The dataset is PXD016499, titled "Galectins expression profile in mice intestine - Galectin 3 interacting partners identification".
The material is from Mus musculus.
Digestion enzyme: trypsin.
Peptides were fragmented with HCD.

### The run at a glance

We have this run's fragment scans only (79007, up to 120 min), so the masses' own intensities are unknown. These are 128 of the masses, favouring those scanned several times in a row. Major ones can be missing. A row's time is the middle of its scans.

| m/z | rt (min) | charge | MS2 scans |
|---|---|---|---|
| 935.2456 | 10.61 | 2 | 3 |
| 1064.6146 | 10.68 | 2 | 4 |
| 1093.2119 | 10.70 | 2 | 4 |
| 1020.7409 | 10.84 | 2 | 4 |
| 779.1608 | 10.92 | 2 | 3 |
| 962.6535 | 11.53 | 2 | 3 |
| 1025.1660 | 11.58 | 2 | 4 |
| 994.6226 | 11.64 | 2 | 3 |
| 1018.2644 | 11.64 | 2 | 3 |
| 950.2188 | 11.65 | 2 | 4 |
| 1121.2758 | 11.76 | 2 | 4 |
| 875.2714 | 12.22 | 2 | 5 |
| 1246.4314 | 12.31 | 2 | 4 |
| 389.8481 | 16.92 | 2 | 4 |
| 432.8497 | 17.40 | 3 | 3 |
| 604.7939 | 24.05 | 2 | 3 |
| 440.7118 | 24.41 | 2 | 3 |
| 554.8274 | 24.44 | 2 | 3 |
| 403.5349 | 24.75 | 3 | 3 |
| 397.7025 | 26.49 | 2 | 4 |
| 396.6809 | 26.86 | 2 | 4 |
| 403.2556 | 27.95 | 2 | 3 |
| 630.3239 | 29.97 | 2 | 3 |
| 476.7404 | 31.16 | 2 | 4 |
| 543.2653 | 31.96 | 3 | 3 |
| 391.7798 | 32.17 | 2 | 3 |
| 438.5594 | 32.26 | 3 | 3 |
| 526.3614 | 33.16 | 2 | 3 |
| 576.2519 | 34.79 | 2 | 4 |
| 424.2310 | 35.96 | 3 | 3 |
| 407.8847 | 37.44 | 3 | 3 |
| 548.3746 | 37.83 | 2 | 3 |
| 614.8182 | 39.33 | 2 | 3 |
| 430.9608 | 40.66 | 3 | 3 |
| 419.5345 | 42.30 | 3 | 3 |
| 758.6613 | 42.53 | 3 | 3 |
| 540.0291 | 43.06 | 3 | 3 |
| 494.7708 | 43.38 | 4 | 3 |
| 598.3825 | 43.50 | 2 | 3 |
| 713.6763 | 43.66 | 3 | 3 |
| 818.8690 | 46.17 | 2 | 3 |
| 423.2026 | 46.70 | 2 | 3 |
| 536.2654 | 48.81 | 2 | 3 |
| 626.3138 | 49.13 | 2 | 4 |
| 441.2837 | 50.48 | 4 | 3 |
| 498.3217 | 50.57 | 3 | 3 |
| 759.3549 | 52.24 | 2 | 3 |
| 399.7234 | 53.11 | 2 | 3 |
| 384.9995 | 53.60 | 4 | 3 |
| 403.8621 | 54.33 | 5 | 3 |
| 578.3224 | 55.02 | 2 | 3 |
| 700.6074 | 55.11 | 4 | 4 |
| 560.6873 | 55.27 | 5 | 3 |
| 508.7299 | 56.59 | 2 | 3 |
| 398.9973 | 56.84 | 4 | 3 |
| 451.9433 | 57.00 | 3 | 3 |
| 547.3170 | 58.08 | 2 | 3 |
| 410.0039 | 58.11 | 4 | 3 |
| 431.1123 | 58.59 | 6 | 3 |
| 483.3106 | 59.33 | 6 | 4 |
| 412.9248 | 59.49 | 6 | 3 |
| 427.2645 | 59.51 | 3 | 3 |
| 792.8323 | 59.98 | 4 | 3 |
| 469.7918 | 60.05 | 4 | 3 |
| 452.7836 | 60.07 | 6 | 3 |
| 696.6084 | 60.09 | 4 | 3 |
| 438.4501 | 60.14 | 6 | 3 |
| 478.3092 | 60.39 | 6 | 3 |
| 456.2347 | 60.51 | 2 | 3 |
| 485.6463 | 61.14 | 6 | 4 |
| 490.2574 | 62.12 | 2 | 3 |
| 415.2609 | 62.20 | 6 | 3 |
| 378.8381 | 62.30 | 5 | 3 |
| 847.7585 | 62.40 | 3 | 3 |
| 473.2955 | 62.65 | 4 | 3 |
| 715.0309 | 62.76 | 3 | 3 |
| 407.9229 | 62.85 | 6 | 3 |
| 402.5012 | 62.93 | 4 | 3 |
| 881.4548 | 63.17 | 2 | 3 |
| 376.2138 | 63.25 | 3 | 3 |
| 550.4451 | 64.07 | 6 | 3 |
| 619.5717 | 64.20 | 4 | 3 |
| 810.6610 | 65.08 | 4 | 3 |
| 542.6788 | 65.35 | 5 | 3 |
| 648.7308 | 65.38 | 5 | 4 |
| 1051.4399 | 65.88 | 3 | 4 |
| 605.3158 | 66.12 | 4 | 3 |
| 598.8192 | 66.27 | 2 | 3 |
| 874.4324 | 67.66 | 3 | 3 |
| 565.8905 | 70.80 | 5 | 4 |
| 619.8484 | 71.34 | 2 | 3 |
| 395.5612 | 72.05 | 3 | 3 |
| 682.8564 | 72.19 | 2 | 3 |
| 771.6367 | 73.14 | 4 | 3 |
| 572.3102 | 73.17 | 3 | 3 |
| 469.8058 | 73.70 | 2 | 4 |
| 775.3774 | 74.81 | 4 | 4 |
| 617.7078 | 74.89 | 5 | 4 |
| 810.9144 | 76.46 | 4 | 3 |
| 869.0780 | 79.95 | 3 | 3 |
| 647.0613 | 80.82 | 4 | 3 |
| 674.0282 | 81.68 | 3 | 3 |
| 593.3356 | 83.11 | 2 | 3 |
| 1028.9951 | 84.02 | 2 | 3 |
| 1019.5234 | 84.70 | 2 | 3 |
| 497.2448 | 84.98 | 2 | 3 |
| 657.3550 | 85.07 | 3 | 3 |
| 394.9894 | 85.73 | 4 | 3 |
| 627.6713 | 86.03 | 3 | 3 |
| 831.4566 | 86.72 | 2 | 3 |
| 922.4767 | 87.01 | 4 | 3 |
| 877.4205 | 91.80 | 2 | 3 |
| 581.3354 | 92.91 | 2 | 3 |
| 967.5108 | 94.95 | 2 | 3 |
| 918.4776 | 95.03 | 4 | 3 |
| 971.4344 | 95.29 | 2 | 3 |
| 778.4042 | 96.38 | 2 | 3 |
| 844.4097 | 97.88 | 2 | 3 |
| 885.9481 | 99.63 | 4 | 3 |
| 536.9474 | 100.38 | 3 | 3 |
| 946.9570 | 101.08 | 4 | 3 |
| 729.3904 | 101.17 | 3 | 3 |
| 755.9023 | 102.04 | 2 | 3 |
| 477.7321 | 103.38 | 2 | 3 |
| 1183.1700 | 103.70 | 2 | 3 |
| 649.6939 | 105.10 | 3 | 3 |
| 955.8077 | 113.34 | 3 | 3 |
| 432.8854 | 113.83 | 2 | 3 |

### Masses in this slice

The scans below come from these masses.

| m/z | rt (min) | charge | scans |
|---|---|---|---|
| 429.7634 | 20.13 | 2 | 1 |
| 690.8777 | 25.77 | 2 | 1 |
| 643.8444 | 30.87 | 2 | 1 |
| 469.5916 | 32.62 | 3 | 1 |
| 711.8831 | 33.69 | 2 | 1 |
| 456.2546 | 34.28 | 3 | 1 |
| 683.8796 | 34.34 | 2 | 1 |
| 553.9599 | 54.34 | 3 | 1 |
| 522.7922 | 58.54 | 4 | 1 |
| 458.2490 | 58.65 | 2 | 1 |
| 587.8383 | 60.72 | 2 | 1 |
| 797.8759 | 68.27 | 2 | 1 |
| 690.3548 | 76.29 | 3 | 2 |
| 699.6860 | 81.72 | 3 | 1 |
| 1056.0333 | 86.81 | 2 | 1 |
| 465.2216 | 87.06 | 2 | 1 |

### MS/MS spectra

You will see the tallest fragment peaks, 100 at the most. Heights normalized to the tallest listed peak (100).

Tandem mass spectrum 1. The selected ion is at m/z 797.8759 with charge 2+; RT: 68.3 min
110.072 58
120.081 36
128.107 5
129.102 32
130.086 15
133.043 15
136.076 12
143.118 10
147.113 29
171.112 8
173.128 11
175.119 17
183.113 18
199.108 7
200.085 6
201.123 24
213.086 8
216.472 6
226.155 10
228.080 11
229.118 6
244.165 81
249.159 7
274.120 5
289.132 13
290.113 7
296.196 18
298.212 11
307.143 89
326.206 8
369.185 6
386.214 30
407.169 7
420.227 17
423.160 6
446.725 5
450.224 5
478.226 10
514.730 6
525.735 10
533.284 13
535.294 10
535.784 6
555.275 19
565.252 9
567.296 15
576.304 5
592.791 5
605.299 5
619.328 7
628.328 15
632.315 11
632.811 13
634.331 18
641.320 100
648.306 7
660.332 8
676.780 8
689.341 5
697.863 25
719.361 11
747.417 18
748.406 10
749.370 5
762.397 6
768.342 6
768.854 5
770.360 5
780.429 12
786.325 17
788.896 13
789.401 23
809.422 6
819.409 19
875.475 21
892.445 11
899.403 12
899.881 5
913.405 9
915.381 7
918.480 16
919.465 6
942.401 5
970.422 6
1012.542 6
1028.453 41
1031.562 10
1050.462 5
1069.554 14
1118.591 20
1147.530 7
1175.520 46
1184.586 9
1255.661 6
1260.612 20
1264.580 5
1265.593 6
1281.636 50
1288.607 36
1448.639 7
Matches: {"[Acetyl]-DVEREDIEFIC[Carbamidomethyl]K": "70%"}
Fragment annotation: 120.081: imm. F, 129.102: y1-18, 130.086: y1-17, 133.043: imm. C(cam), 147.113: y1, 229.118: a2, 289.132: y2-18, 290.113: y2-17, 307.143: y2, 420.227: y3, 514.730: b8(2+), 567.296: y4, 605.299: y9(2+), 719.361: y11(2+), 786.325: b6, 809.422: y6, 899.403: b7, 1028.453: b8, 1147.530: a9, 1175.520: b9, 1260.612: a10, 1288.607: b10, 1448.639: b11

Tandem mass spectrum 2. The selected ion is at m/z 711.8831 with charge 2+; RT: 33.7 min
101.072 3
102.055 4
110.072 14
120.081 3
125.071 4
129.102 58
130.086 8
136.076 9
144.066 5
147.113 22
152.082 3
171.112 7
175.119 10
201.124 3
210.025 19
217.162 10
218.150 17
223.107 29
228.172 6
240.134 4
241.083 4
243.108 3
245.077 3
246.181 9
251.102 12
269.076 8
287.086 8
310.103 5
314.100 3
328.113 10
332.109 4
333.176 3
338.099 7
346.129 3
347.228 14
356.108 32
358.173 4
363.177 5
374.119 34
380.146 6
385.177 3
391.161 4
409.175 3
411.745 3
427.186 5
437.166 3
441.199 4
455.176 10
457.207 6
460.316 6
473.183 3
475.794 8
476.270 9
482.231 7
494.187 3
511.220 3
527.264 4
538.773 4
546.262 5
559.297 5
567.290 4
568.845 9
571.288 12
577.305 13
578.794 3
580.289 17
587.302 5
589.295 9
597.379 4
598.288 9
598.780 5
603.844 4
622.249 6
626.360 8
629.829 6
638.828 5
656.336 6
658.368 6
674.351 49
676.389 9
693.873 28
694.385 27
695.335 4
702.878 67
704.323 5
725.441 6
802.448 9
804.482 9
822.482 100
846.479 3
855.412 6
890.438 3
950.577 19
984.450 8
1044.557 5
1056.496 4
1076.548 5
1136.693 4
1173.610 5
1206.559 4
Matches: {"[Acetyl]-EDSVKPGAHLTVK": "75%"}
Fragment annotation: 102.055: imm. E, 110.072: imm. H, 129.102: y1-18, 130.086: y1-17, 144.066: a1, 147.113: y1, 201.124: TV internal, 228.172: y2-18, 246.181: y2, 269.076: b2-18, 287.086: b2, 346.129: a3, 347.228: y3, 356.108: b3-18, 363.177: PGAH internal, 374.119: b3, 411.745: y8(2+), 455.176: b4-18, 460.316: y4, 473.183: b4, 475.794: y9(2+), 482.231: b9(2+), 538.773: b10(2+), 568.845: y11(2+), 577.305: PGAHLT internal, 580.289: b11-18(2+), 589.295: b11(2+), 597.379: y5, 626.360: y12(2+), 629.829: b12-18(2+), 638.828: b12(2+), 702.878: parent-18(2+), 725.441: y7, 804.482: y8-18, 822.482: y8, 950.577: y9, 1076.548: b10, 1136.693: y11

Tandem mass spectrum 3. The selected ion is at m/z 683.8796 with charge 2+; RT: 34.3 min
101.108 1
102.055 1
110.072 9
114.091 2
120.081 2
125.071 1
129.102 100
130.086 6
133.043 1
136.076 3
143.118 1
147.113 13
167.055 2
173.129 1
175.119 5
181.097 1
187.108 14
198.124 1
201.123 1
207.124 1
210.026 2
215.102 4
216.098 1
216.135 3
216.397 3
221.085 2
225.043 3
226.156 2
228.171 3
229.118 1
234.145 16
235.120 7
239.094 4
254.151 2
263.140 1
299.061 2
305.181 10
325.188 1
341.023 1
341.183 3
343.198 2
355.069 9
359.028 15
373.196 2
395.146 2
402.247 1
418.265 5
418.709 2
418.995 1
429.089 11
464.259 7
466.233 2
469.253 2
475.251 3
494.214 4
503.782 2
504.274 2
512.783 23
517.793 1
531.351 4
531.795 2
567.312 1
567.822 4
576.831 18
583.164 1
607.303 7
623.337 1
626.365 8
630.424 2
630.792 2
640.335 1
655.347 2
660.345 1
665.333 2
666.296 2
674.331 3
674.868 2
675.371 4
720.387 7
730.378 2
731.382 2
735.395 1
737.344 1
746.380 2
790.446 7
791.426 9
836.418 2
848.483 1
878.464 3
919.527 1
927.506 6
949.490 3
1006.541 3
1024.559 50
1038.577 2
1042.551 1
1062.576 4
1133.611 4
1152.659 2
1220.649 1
Matches: {"DVKPHC[Carbamidomethyl]VLLASK": "99%"}
Fragment annotation: 101.108: imm. K, 110.072: imm. H, 129.102: y1-18, 130.086: y1-17, 133.043: imm. C(cam), 147.113: y1, 187.108: a2, 207.124: PH-28 internal, 215.102: b2, 216.135: y2-18, 226.156: KP internal, 228.171: VK internal, 234.145: y2, 235.120: PH internal, 305.181: y3, 325.188: b3-18, 343.198: b3, 395.146: PHC[Carbamidomethyl] internal, 418.265: y4, 418.709: b7(2+), 464.259: y8(2+), 475.251: b8(2+), 494.214: PHC[Carbamidomethyl]V internal, 503.782: y9-18(2+), 504.274: y9-17(2+), 512.783: y9(2+), 531.351: y5, 531.795: b9(2+), 567.312: b10(2+), 567.822: y10-18(2+), 576.831: y10(2+), 607.303: PHC[Carbamidomethyl]VL internal, 626.365: y11(2+), 630.424: y6, 674.868: parent-18(2+), 675.371: parent-17(2+), 720.387: PHC[Carbamidomethyl]VLL internal, 737.344: b6, 790.446: y7, 836.418: b7, 927.506: y8, 949.490: b8, 1006.541: y9-18, 1024.559: y9, 1062.576: b9, 1133.611: b10, 1152.659: y10, 1220.649: b11

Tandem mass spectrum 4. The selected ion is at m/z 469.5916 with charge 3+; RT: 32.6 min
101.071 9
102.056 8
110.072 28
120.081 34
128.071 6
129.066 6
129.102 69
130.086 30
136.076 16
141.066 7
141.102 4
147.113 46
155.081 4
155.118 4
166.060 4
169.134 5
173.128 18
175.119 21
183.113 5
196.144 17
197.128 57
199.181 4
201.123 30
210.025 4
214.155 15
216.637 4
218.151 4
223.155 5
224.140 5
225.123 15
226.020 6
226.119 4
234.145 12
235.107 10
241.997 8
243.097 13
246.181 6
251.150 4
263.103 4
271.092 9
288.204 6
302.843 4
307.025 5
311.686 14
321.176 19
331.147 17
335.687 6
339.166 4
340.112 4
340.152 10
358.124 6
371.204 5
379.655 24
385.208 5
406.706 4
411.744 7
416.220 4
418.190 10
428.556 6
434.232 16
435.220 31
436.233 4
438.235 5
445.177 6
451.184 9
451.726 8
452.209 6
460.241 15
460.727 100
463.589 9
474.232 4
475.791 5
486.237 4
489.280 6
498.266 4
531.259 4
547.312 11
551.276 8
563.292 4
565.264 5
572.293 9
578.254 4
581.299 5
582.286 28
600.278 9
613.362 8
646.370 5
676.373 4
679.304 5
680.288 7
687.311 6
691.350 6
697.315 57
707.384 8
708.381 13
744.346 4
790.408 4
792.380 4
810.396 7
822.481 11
Matches: {"[Delta:H(2)C(2)]-EDSVKPGAHLTVK": "70%"}
Fragment annotation: 102.056: imm. E, 110.072: imm. H, 128.071: a1, 129.102: y1-18, 130.086: y1-17, 147.113: y1, 243.097: a2, 246.181: y2, 271.092: b2, 340.112: b3-18, 358.124: b3, 411.744: y8(2+), 463.589: parent-18(3+), 474.232: b9(2+), 475.791: y9(2+), 572.293: b11-18(2+), 581.299: b11(2+), 792.380: b8-18, 810.396: b8, 822.481: y8

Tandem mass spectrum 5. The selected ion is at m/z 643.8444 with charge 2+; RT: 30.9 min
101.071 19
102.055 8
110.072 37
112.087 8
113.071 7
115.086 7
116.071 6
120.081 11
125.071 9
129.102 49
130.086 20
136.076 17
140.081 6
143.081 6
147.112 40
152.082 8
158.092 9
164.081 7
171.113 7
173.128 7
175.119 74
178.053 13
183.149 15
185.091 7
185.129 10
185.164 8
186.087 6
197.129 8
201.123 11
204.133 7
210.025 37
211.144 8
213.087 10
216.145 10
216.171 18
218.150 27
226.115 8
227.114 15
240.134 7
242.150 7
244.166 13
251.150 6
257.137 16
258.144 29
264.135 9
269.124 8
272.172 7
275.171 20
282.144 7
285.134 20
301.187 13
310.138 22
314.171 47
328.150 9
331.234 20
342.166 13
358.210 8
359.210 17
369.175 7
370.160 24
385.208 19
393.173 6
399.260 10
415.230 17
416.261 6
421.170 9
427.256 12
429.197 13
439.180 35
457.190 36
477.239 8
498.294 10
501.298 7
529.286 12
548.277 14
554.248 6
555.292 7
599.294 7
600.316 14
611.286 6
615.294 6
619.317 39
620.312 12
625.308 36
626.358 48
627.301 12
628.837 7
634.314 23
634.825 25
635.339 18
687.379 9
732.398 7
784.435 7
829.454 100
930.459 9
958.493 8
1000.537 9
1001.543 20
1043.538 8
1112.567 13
Matches: {"SRLNEALQAER": "90%"}
Fragment annotation: 101.071: imm. Q, 102.055: imm. E, 112.087: imm. R-17, 158.092: y1-17, 175.119: y1, 216.145: a2, 227.114: b2-17, 548.277: b10-17(2+), 600.316: b5, 635.339: parent-17(2+), 687.379: y6, 784.435: b7, 930.459: y8, 1043.538: y9, 1112.567: b10

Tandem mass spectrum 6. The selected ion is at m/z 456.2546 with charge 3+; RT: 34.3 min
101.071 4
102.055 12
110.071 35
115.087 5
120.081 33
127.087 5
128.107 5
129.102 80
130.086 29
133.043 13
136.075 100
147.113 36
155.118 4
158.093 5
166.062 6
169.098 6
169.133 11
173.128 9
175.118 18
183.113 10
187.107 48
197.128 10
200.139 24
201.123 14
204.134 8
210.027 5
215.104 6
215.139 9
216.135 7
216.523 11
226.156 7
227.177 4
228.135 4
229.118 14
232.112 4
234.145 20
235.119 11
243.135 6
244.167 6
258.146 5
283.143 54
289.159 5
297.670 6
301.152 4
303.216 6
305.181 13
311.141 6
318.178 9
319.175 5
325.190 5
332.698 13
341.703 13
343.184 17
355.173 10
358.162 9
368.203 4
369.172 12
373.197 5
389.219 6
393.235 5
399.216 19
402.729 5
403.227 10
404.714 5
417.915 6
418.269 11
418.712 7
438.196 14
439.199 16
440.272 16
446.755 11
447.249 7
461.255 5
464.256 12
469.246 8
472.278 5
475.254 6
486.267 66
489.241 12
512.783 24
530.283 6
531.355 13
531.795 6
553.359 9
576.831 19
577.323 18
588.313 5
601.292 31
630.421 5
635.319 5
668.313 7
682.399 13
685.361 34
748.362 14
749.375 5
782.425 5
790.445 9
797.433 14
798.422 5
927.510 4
The same neutral mass as scan 3, at another charge and at about the same time. Shared peaks include that scan's y4, y5, y6, y7, y8, y8(2+), y9(2+) and y10(2+).
Matches: {"DVKPHC[Carbamidomethyl]VLLASK": "99%"}
Fragment annotation: 110.071: imm. H, 129.102: y1-18, 130.086: y1-17, 133.043: imm. C(cam), 147.113: y1, 187.107: a2, 201.123: y4-17(2+), 215.104: b2, 216.135: y2-18, 234.145: y2, 289.159: b5(2+), 305.181: y3, 325.190: b3-18, 369.172: b6(2+), 417.915: y11(3+), 418.269: y4, 418.712: b7(2+), 464.256: y8(2+), 475.254: b8(2+), 512.783: y9(2+), 531.355: y5, 531.795: b9(2+), 576.831: y10(2+), 630.421: y6, 790.445: y7, 927.510: y8
Probably co-isolated: YFDPANGK/2 at m/z 456.22, with 204.134: y2, 311.141: b2, 318.178: y3, 486.267: y5, 601.292: y6, 748.362: y7

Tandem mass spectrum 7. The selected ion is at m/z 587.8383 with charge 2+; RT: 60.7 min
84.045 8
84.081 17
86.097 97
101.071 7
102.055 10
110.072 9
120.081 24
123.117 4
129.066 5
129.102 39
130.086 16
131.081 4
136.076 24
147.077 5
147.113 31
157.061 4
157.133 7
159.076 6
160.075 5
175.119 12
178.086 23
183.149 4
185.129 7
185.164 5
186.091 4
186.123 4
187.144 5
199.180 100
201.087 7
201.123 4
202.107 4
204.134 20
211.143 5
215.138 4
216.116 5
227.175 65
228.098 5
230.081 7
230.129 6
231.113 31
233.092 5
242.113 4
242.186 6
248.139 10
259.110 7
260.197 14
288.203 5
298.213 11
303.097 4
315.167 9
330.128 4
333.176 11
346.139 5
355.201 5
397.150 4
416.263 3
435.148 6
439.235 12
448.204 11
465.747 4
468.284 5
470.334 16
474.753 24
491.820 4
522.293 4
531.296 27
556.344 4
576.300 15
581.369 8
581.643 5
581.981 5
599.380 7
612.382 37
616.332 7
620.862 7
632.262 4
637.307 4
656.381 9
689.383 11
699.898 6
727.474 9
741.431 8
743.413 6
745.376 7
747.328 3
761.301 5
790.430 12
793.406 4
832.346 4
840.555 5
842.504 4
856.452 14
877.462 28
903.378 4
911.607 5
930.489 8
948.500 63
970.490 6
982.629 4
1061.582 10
Matches: {"ILASTLKDEGK": "99%"}
Fragment annotation: 84.045: imm. E-18, 84.081: imm. K-17, 86.097: imm. L/I, 102.055: imm. E, 129.102: y1-18, 130.086: y1-17, 131.081: AS-28 internal, 147.113: y1, 157.133: LA-28 internal, 159.076: AS internal, 185.129: LA internal, 186.123: y2-18, 187.144: TL-28 internal, 199.180: a2, 204.134: y2, 215.138: TL internal, 227.175: b2, 242.186: LK internal, 298.213: b3, 315.167: y3-18, 333.176: y3, 439.235: y8(2+), 448.204: y4, 465.747: y9-18(2+), 468.284: b5-18, 474.753: y9(2+), 522.293: y10-18(2+), 531.296: y10(2+), 576.300: y5, 581.369: b6-18, 599.380: b6, 689.383: y6, 727.474: b7, 790.430: y7, 842.504: b8, 877.462: y8, 930.489: y9-18, 948.500: y9, 1061.582: y10

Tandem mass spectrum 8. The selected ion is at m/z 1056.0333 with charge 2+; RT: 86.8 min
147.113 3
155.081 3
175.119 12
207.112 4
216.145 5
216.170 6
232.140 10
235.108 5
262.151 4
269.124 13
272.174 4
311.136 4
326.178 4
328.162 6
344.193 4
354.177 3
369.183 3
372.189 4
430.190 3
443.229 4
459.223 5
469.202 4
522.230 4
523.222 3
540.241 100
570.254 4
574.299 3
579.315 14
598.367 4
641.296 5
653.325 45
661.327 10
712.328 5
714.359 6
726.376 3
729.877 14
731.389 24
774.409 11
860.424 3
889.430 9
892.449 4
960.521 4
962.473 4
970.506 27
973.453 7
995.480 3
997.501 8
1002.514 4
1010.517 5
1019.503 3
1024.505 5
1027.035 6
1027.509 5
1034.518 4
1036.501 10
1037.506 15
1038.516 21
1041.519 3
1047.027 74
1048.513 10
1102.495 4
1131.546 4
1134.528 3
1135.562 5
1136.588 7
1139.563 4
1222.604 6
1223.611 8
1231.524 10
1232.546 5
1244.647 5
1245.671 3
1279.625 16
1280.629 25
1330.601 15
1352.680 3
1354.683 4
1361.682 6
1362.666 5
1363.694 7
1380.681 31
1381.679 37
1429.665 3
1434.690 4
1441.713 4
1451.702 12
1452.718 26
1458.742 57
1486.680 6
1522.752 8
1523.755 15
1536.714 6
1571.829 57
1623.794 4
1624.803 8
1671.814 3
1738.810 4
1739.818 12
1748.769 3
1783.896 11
Matches: {"[Acetyl]-ERPDLPPIQYEPVLC[Carbamidomethyl]SR": "85%"}
Fragment annotation: 175.119: y1, 262.151: y2, 311.136: b2-17, 328.162: b2, 522.230: b4-18, 523.222: b4-17, 540.241: b4, 653.325: b5, 714.359: y6-17, 729.877: y12(2+), 731.389: y6, 860.424: y7, 892.449: y15(2+), 960.521: b8, 970.506: y16(2+), 1047.027: parent-18(2+), 1134.528: y9-17, 1352.680: a11, 1361.682: y11, 1362.666: b11-18, 1380.681: b11, 1381.679: b11 M+1, 1441.713: y12-17, 1458.742: y12, 1571.829: y13, 1783.896: y15

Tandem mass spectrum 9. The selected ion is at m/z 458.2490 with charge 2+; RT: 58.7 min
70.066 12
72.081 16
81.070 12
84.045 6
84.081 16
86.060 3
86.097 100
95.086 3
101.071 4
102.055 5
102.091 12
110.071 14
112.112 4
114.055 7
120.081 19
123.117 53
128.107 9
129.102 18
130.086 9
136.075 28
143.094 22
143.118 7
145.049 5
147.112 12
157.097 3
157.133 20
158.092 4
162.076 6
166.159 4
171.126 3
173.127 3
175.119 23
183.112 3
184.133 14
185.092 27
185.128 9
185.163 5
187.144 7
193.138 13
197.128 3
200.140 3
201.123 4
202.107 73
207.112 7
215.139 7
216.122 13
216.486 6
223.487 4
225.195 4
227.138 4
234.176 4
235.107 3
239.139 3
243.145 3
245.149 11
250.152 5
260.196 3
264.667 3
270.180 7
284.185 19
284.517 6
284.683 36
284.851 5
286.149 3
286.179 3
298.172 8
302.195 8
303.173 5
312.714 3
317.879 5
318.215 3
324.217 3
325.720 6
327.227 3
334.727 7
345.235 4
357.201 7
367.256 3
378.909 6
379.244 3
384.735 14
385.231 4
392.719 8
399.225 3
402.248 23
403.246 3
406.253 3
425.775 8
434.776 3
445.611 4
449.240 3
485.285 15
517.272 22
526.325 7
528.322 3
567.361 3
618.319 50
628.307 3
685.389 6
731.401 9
Matches: {"[Acetyl]-AALTDVQR": "99%"}
Fragment annotation: 72.081: imm. V, 84.045: imm. Q-17, 86.060: a1, 86.097: imm. L/I, 101.071: imm. Q, 114.055: b1, 157.097: a2, 158.092: y1-17, 175.119: y1, 185.092: b2, 270.180: a3, 286.149: y2-17, 298.172: b3, 303.173: y2, 357.201: y6-18(2+), 392.719: y7-18(2+), 399.225: b4, 402.248: y3, 449.240: parent-18(2+), 517.272: y4, 618.319: y5, 731.401: y6

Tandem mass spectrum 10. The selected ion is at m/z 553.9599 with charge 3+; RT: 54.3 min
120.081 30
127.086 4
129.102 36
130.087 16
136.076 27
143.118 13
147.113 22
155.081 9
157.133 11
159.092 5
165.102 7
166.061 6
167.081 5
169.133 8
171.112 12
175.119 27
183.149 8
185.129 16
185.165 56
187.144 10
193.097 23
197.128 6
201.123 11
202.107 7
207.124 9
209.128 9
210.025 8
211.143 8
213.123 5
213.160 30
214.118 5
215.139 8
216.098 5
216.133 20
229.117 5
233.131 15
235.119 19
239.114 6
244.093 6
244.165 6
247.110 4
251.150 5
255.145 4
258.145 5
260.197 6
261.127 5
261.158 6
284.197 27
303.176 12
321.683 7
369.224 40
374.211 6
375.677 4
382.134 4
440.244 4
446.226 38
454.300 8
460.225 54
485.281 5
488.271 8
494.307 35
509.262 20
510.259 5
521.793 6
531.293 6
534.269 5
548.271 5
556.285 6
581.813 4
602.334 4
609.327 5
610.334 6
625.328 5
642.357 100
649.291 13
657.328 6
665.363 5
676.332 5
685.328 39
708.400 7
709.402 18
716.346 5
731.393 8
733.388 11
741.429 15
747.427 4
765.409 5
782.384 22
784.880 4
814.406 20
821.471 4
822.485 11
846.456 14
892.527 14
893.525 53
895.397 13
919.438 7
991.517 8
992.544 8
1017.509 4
Matches: {"[Delta:H(2)C(2)]-RFPEEPHVPLEQR": "65%"}
Fragment annotation: 120.081: imm. F, 175.119: y1, 303.176: y2, 321.683: y5(2+), 460.225: b7(2+), 488.271: y8(2+), 556.285: b4, 625.328: y5-17, 642.357: y5, 657.328: y11-17(2+), 685.328: b5, 741.429: y6, 782.384: b6, 919.438: b7

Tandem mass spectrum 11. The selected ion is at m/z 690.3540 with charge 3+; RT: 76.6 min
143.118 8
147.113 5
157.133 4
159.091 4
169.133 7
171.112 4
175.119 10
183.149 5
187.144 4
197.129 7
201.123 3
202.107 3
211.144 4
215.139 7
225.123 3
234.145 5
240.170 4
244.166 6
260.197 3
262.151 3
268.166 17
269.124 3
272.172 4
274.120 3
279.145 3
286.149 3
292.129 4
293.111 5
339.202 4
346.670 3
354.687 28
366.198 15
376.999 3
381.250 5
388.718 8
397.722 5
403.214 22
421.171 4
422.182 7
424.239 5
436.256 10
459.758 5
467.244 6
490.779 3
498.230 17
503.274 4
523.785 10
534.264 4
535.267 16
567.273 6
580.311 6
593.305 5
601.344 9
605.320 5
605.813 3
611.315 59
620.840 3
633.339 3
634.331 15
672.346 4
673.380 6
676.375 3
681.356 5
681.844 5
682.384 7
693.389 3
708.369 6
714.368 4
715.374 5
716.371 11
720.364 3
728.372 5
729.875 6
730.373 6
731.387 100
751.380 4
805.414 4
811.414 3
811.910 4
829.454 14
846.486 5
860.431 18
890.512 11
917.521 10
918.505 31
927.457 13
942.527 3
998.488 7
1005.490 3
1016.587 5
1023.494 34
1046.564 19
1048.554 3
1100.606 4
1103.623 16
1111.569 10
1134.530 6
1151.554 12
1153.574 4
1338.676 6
Against scan 8, the neutral mass is about 42.01 Da lighter. Recurring here: scan 8's y1, y2, y6, y7 and y12(2+). Moved by the same mass: that scan's b2 to 286.149, b4 to 498.230, b5 to 611.315, b8 to 918.505, b11 to 1338.676.
Matches: {"ERPDLPPIQYEPVLC[Carbamidomethyl]SR": "99%"}
Fragment annotation: 169.133: PV-28 internal, 175.119: y1, 183.149: LP-28 internal, 197.129: PV internal, 211.144: LP internal, 262.151: y2, 269.124: b2-17, 274.120: LC[Carbamidomethyl] internal, 286.149: b2, 292.129: QY internal, 293.111: YE internal, 339.202: PIQ internal, 354.687: b6(2+), 366.198: y6(2+), 403.214: b7(2+), 421.171: QYE internal, 422.182: y3, 436.256: PPIQ internal, 459.758: b8(2+), 498.230: b4, 523.785: b9(2+), 535.267: y4, 567.273: y9-18(2+), 593.305: b5-18, 605.320: b10(2+), 611.315: b5, 634.331: y5, 672.346: y11-18(2+), 708.369: b6, 714.368: y6-17, 729.875: y12(2+), 730.373: y12(2+) M+1, 731.387: y6, 805.414: b7, 860.431: y7, 890.512: a8, 918.505: b8, 1005.490: y8-18, 1023.494: y8, 1046.564: b9, 1134.530: y9-17, 1151.554: y9, 1338.676: b11

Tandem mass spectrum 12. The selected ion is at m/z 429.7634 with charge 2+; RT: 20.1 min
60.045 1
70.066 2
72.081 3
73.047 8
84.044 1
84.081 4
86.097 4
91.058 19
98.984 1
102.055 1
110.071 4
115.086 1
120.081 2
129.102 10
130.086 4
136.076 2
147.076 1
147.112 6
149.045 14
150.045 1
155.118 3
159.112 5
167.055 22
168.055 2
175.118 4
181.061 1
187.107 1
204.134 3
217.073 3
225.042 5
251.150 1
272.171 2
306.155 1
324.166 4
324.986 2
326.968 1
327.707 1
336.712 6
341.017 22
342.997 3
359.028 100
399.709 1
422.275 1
Matches: unidentified

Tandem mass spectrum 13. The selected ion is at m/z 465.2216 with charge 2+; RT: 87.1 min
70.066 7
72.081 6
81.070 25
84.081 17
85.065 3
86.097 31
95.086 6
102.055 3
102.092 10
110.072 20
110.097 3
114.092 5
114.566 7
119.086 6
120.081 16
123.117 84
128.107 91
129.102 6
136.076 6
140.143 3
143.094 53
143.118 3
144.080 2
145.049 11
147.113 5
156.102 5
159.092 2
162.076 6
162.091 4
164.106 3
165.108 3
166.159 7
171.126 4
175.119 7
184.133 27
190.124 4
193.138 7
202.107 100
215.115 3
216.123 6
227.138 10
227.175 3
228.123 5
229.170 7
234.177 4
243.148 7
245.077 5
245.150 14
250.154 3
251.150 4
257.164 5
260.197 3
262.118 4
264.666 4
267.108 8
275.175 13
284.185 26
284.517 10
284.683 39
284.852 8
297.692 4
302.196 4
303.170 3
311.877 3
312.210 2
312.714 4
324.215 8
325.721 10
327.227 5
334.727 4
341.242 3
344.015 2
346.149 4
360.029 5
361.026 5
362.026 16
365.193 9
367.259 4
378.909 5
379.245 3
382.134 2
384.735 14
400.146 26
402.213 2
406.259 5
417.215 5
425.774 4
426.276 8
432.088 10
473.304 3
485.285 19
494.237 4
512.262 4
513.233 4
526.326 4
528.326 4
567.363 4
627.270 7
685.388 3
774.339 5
Matches: {"[Acetyl]-LFNIHED": "35%"}
Fragment annotation: 86.097: imm. L/I, 102.055: imm. E, 110.072: imm. H, 120.081: imm. F, 128.107: a1, 156.102: b1, 245.077: y2-18, 275.175: a2, 303.170: b2, 365.193: NIH internal, 382.134: y3-18, 400.146: y3, 417.215: b3, 494.237: NIHE internal, 512.262: FNIH internal, 513.233: y4, 627.270: y5, 774.339: y6

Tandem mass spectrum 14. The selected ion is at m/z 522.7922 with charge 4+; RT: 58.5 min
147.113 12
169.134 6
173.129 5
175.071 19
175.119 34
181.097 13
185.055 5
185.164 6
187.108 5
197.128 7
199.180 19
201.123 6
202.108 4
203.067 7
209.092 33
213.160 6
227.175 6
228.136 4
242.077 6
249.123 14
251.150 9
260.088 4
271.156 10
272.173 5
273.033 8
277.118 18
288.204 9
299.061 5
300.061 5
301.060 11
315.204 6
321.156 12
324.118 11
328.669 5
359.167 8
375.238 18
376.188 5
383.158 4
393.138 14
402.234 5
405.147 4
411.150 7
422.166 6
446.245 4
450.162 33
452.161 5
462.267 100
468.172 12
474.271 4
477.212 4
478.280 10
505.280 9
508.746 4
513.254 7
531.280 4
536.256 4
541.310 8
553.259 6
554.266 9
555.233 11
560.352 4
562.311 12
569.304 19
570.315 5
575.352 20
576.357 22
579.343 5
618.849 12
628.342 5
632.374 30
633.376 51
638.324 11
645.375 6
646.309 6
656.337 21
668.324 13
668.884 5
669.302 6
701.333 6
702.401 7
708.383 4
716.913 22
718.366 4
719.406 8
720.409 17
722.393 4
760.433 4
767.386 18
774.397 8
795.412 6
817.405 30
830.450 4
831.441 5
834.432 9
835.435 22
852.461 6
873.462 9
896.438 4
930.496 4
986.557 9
Matches: {"DSRPLSPVLHLVKDESPAK": "99%"}
Fragment annotation: 147.113: y1, 175.071: a2, 185.055: b2-18, 201.123: y2-17, 203.067: b2, 315.204: y3, 328.669: b6(2+), 359.167: b3, 402.234: y4, 474.271: b9-18(2+), 478.280: y13(3+), 531.280: y5, 541.310: a5, 560.352: PVLHL internal, 562.311: y10(2+), 569.304: b5, 618.849: y11(2+), 628.342: a6, 638.324: b6-18, 646.309: y6, 656.337: b6, 716.913: y13(2+), 760.433: y14(2+), 774.397: y7, 834.432: b8-18, 835.435: b8-17, 852.461: b8, 873.462: y8, 986.557: y9

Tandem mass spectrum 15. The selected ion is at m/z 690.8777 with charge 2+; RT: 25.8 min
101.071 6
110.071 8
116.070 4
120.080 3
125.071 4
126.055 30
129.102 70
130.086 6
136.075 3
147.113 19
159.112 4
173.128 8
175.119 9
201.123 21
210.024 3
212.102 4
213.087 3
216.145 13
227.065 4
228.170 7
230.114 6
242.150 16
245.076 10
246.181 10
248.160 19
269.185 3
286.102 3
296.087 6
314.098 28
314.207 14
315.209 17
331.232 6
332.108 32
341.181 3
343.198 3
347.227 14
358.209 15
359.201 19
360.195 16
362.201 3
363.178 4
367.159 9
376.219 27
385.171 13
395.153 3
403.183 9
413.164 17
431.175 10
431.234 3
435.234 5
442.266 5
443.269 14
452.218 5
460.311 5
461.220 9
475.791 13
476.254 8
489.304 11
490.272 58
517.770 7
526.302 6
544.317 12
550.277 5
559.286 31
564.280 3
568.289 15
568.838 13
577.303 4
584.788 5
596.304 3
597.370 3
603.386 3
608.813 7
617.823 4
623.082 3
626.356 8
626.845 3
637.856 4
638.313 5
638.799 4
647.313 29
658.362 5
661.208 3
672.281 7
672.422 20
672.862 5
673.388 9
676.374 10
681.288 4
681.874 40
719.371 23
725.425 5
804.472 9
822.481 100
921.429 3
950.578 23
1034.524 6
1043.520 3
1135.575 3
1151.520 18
Matches: {"EDSVKPGAHLTVK": "99%"}
Fragment annotation: 110.071: imm. H, 129.102: y1-18, 130.086: y1-17, 147.113: y1, 173.128: TV-28 internal, 201.123: TV internal, 227.065: b2-18, 228.170: y2-18, 245.076: b2, 246.181: y2, 314.098: b3-18, 314.207: LTV internal, 332.108: b3, 347.227: y3, 363.178: PGAH internal, 403.183: a4, 413.164: b4-18, 431.175: b4, 452.218: b9-18(2+), 460.311: y4, 461.220: b9(2+), 475.791: y9(2+), 517.770: b10(2+), 559.286: b11-18(2+), 568.289: b11(2+), 568.838: y11(2+), 597.370: y5, 608.813: b12-18(2+), 617.823: b12(2+), 626.356: y12(2+), 638.313: b6-18, 681.874: parent-18(2+), 725.425: y7, 804.472: y8-18, 822.481: y8, 921.429: b9, 950.578: y9, 1034.524: b10, 1135.575: b11

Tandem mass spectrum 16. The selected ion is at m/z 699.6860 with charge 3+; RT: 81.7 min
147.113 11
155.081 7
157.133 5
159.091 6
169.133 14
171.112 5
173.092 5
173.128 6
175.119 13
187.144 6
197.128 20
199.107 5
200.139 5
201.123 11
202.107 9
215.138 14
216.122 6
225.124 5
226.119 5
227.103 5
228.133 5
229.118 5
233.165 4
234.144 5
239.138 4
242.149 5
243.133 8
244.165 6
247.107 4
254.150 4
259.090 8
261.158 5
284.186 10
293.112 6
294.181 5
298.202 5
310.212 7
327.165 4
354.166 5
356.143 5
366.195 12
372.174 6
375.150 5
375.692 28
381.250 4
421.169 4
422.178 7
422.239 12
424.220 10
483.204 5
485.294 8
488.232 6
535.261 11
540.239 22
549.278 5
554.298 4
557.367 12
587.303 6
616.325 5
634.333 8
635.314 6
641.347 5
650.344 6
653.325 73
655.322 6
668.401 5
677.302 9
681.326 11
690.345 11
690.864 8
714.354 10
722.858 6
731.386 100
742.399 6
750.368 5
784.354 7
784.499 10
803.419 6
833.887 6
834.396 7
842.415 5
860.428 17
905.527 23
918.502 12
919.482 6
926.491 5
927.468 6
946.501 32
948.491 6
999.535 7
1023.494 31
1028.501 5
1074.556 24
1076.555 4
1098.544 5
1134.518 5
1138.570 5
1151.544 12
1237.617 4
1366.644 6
Matches: {"[Formyl]-ERPDLPPIQYEPVLC[Carbamidomethyl]SR": "45%"}
Fragment annotation: 175.119: y1, 310.212: PVL internal, 366.195: y6(2+), 421.169: QYE internal, 422.178: y3, 535.261: y4, 616.325: y5-18, 634.333: y5, 714.354: y6-17, 731.386: y6, 842.415: y7-18, 860.428: y7, 918.502: a8, 946.501: b8, 1023.494: y8, 1074.556: b9, 1134.518: y9-17, 1151.544: y9, 1237.617: b10, 1366.644: b11

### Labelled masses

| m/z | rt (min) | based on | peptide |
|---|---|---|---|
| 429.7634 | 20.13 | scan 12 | no label |
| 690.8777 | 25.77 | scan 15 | EDSVKPGAHLTVK |
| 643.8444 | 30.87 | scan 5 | SRLNEALQAER |
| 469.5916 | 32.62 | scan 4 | [Delta:H(2)C(2)]-EDSVKPGAHLTVK (uncertain) |
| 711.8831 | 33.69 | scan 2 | [Acetyl]-EDSVKPGAHLTVK (uncertain) |
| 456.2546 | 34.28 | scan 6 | DVKPHC[Carbamidomethyl]VLLASK |
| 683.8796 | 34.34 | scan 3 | DVKPHC[Carbamidomethyl]VLLASK |
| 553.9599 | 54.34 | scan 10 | [Delta:H(2)C(2)]-RFPEEPHVPLEQR (uncertain) |
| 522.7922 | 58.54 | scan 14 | DSRPLSPVLHLVKDESPAK |
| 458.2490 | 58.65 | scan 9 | [Acetyl]-AALTDVQR |
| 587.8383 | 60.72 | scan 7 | ILASTLKDEGK |
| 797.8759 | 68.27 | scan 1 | [Acetyl]-DVEREDIEFIC[Carbamidomethyl]K (uncertain) |
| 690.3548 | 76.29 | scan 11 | ERPDLPPIQYEPVLC[Carbamidomethyl]SR |
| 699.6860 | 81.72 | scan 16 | [Formyl]-ERPDLPPIQYEPVLC[Carbamidomethyl]SR (only a guess) |
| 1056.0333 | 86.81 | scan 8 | [Acetyl]-ERPDLPPIQYEPVLC[Carbamidomethyl]SR |
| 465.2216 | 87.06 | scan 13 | [Acetyl]-LFNIHED (only a guess) |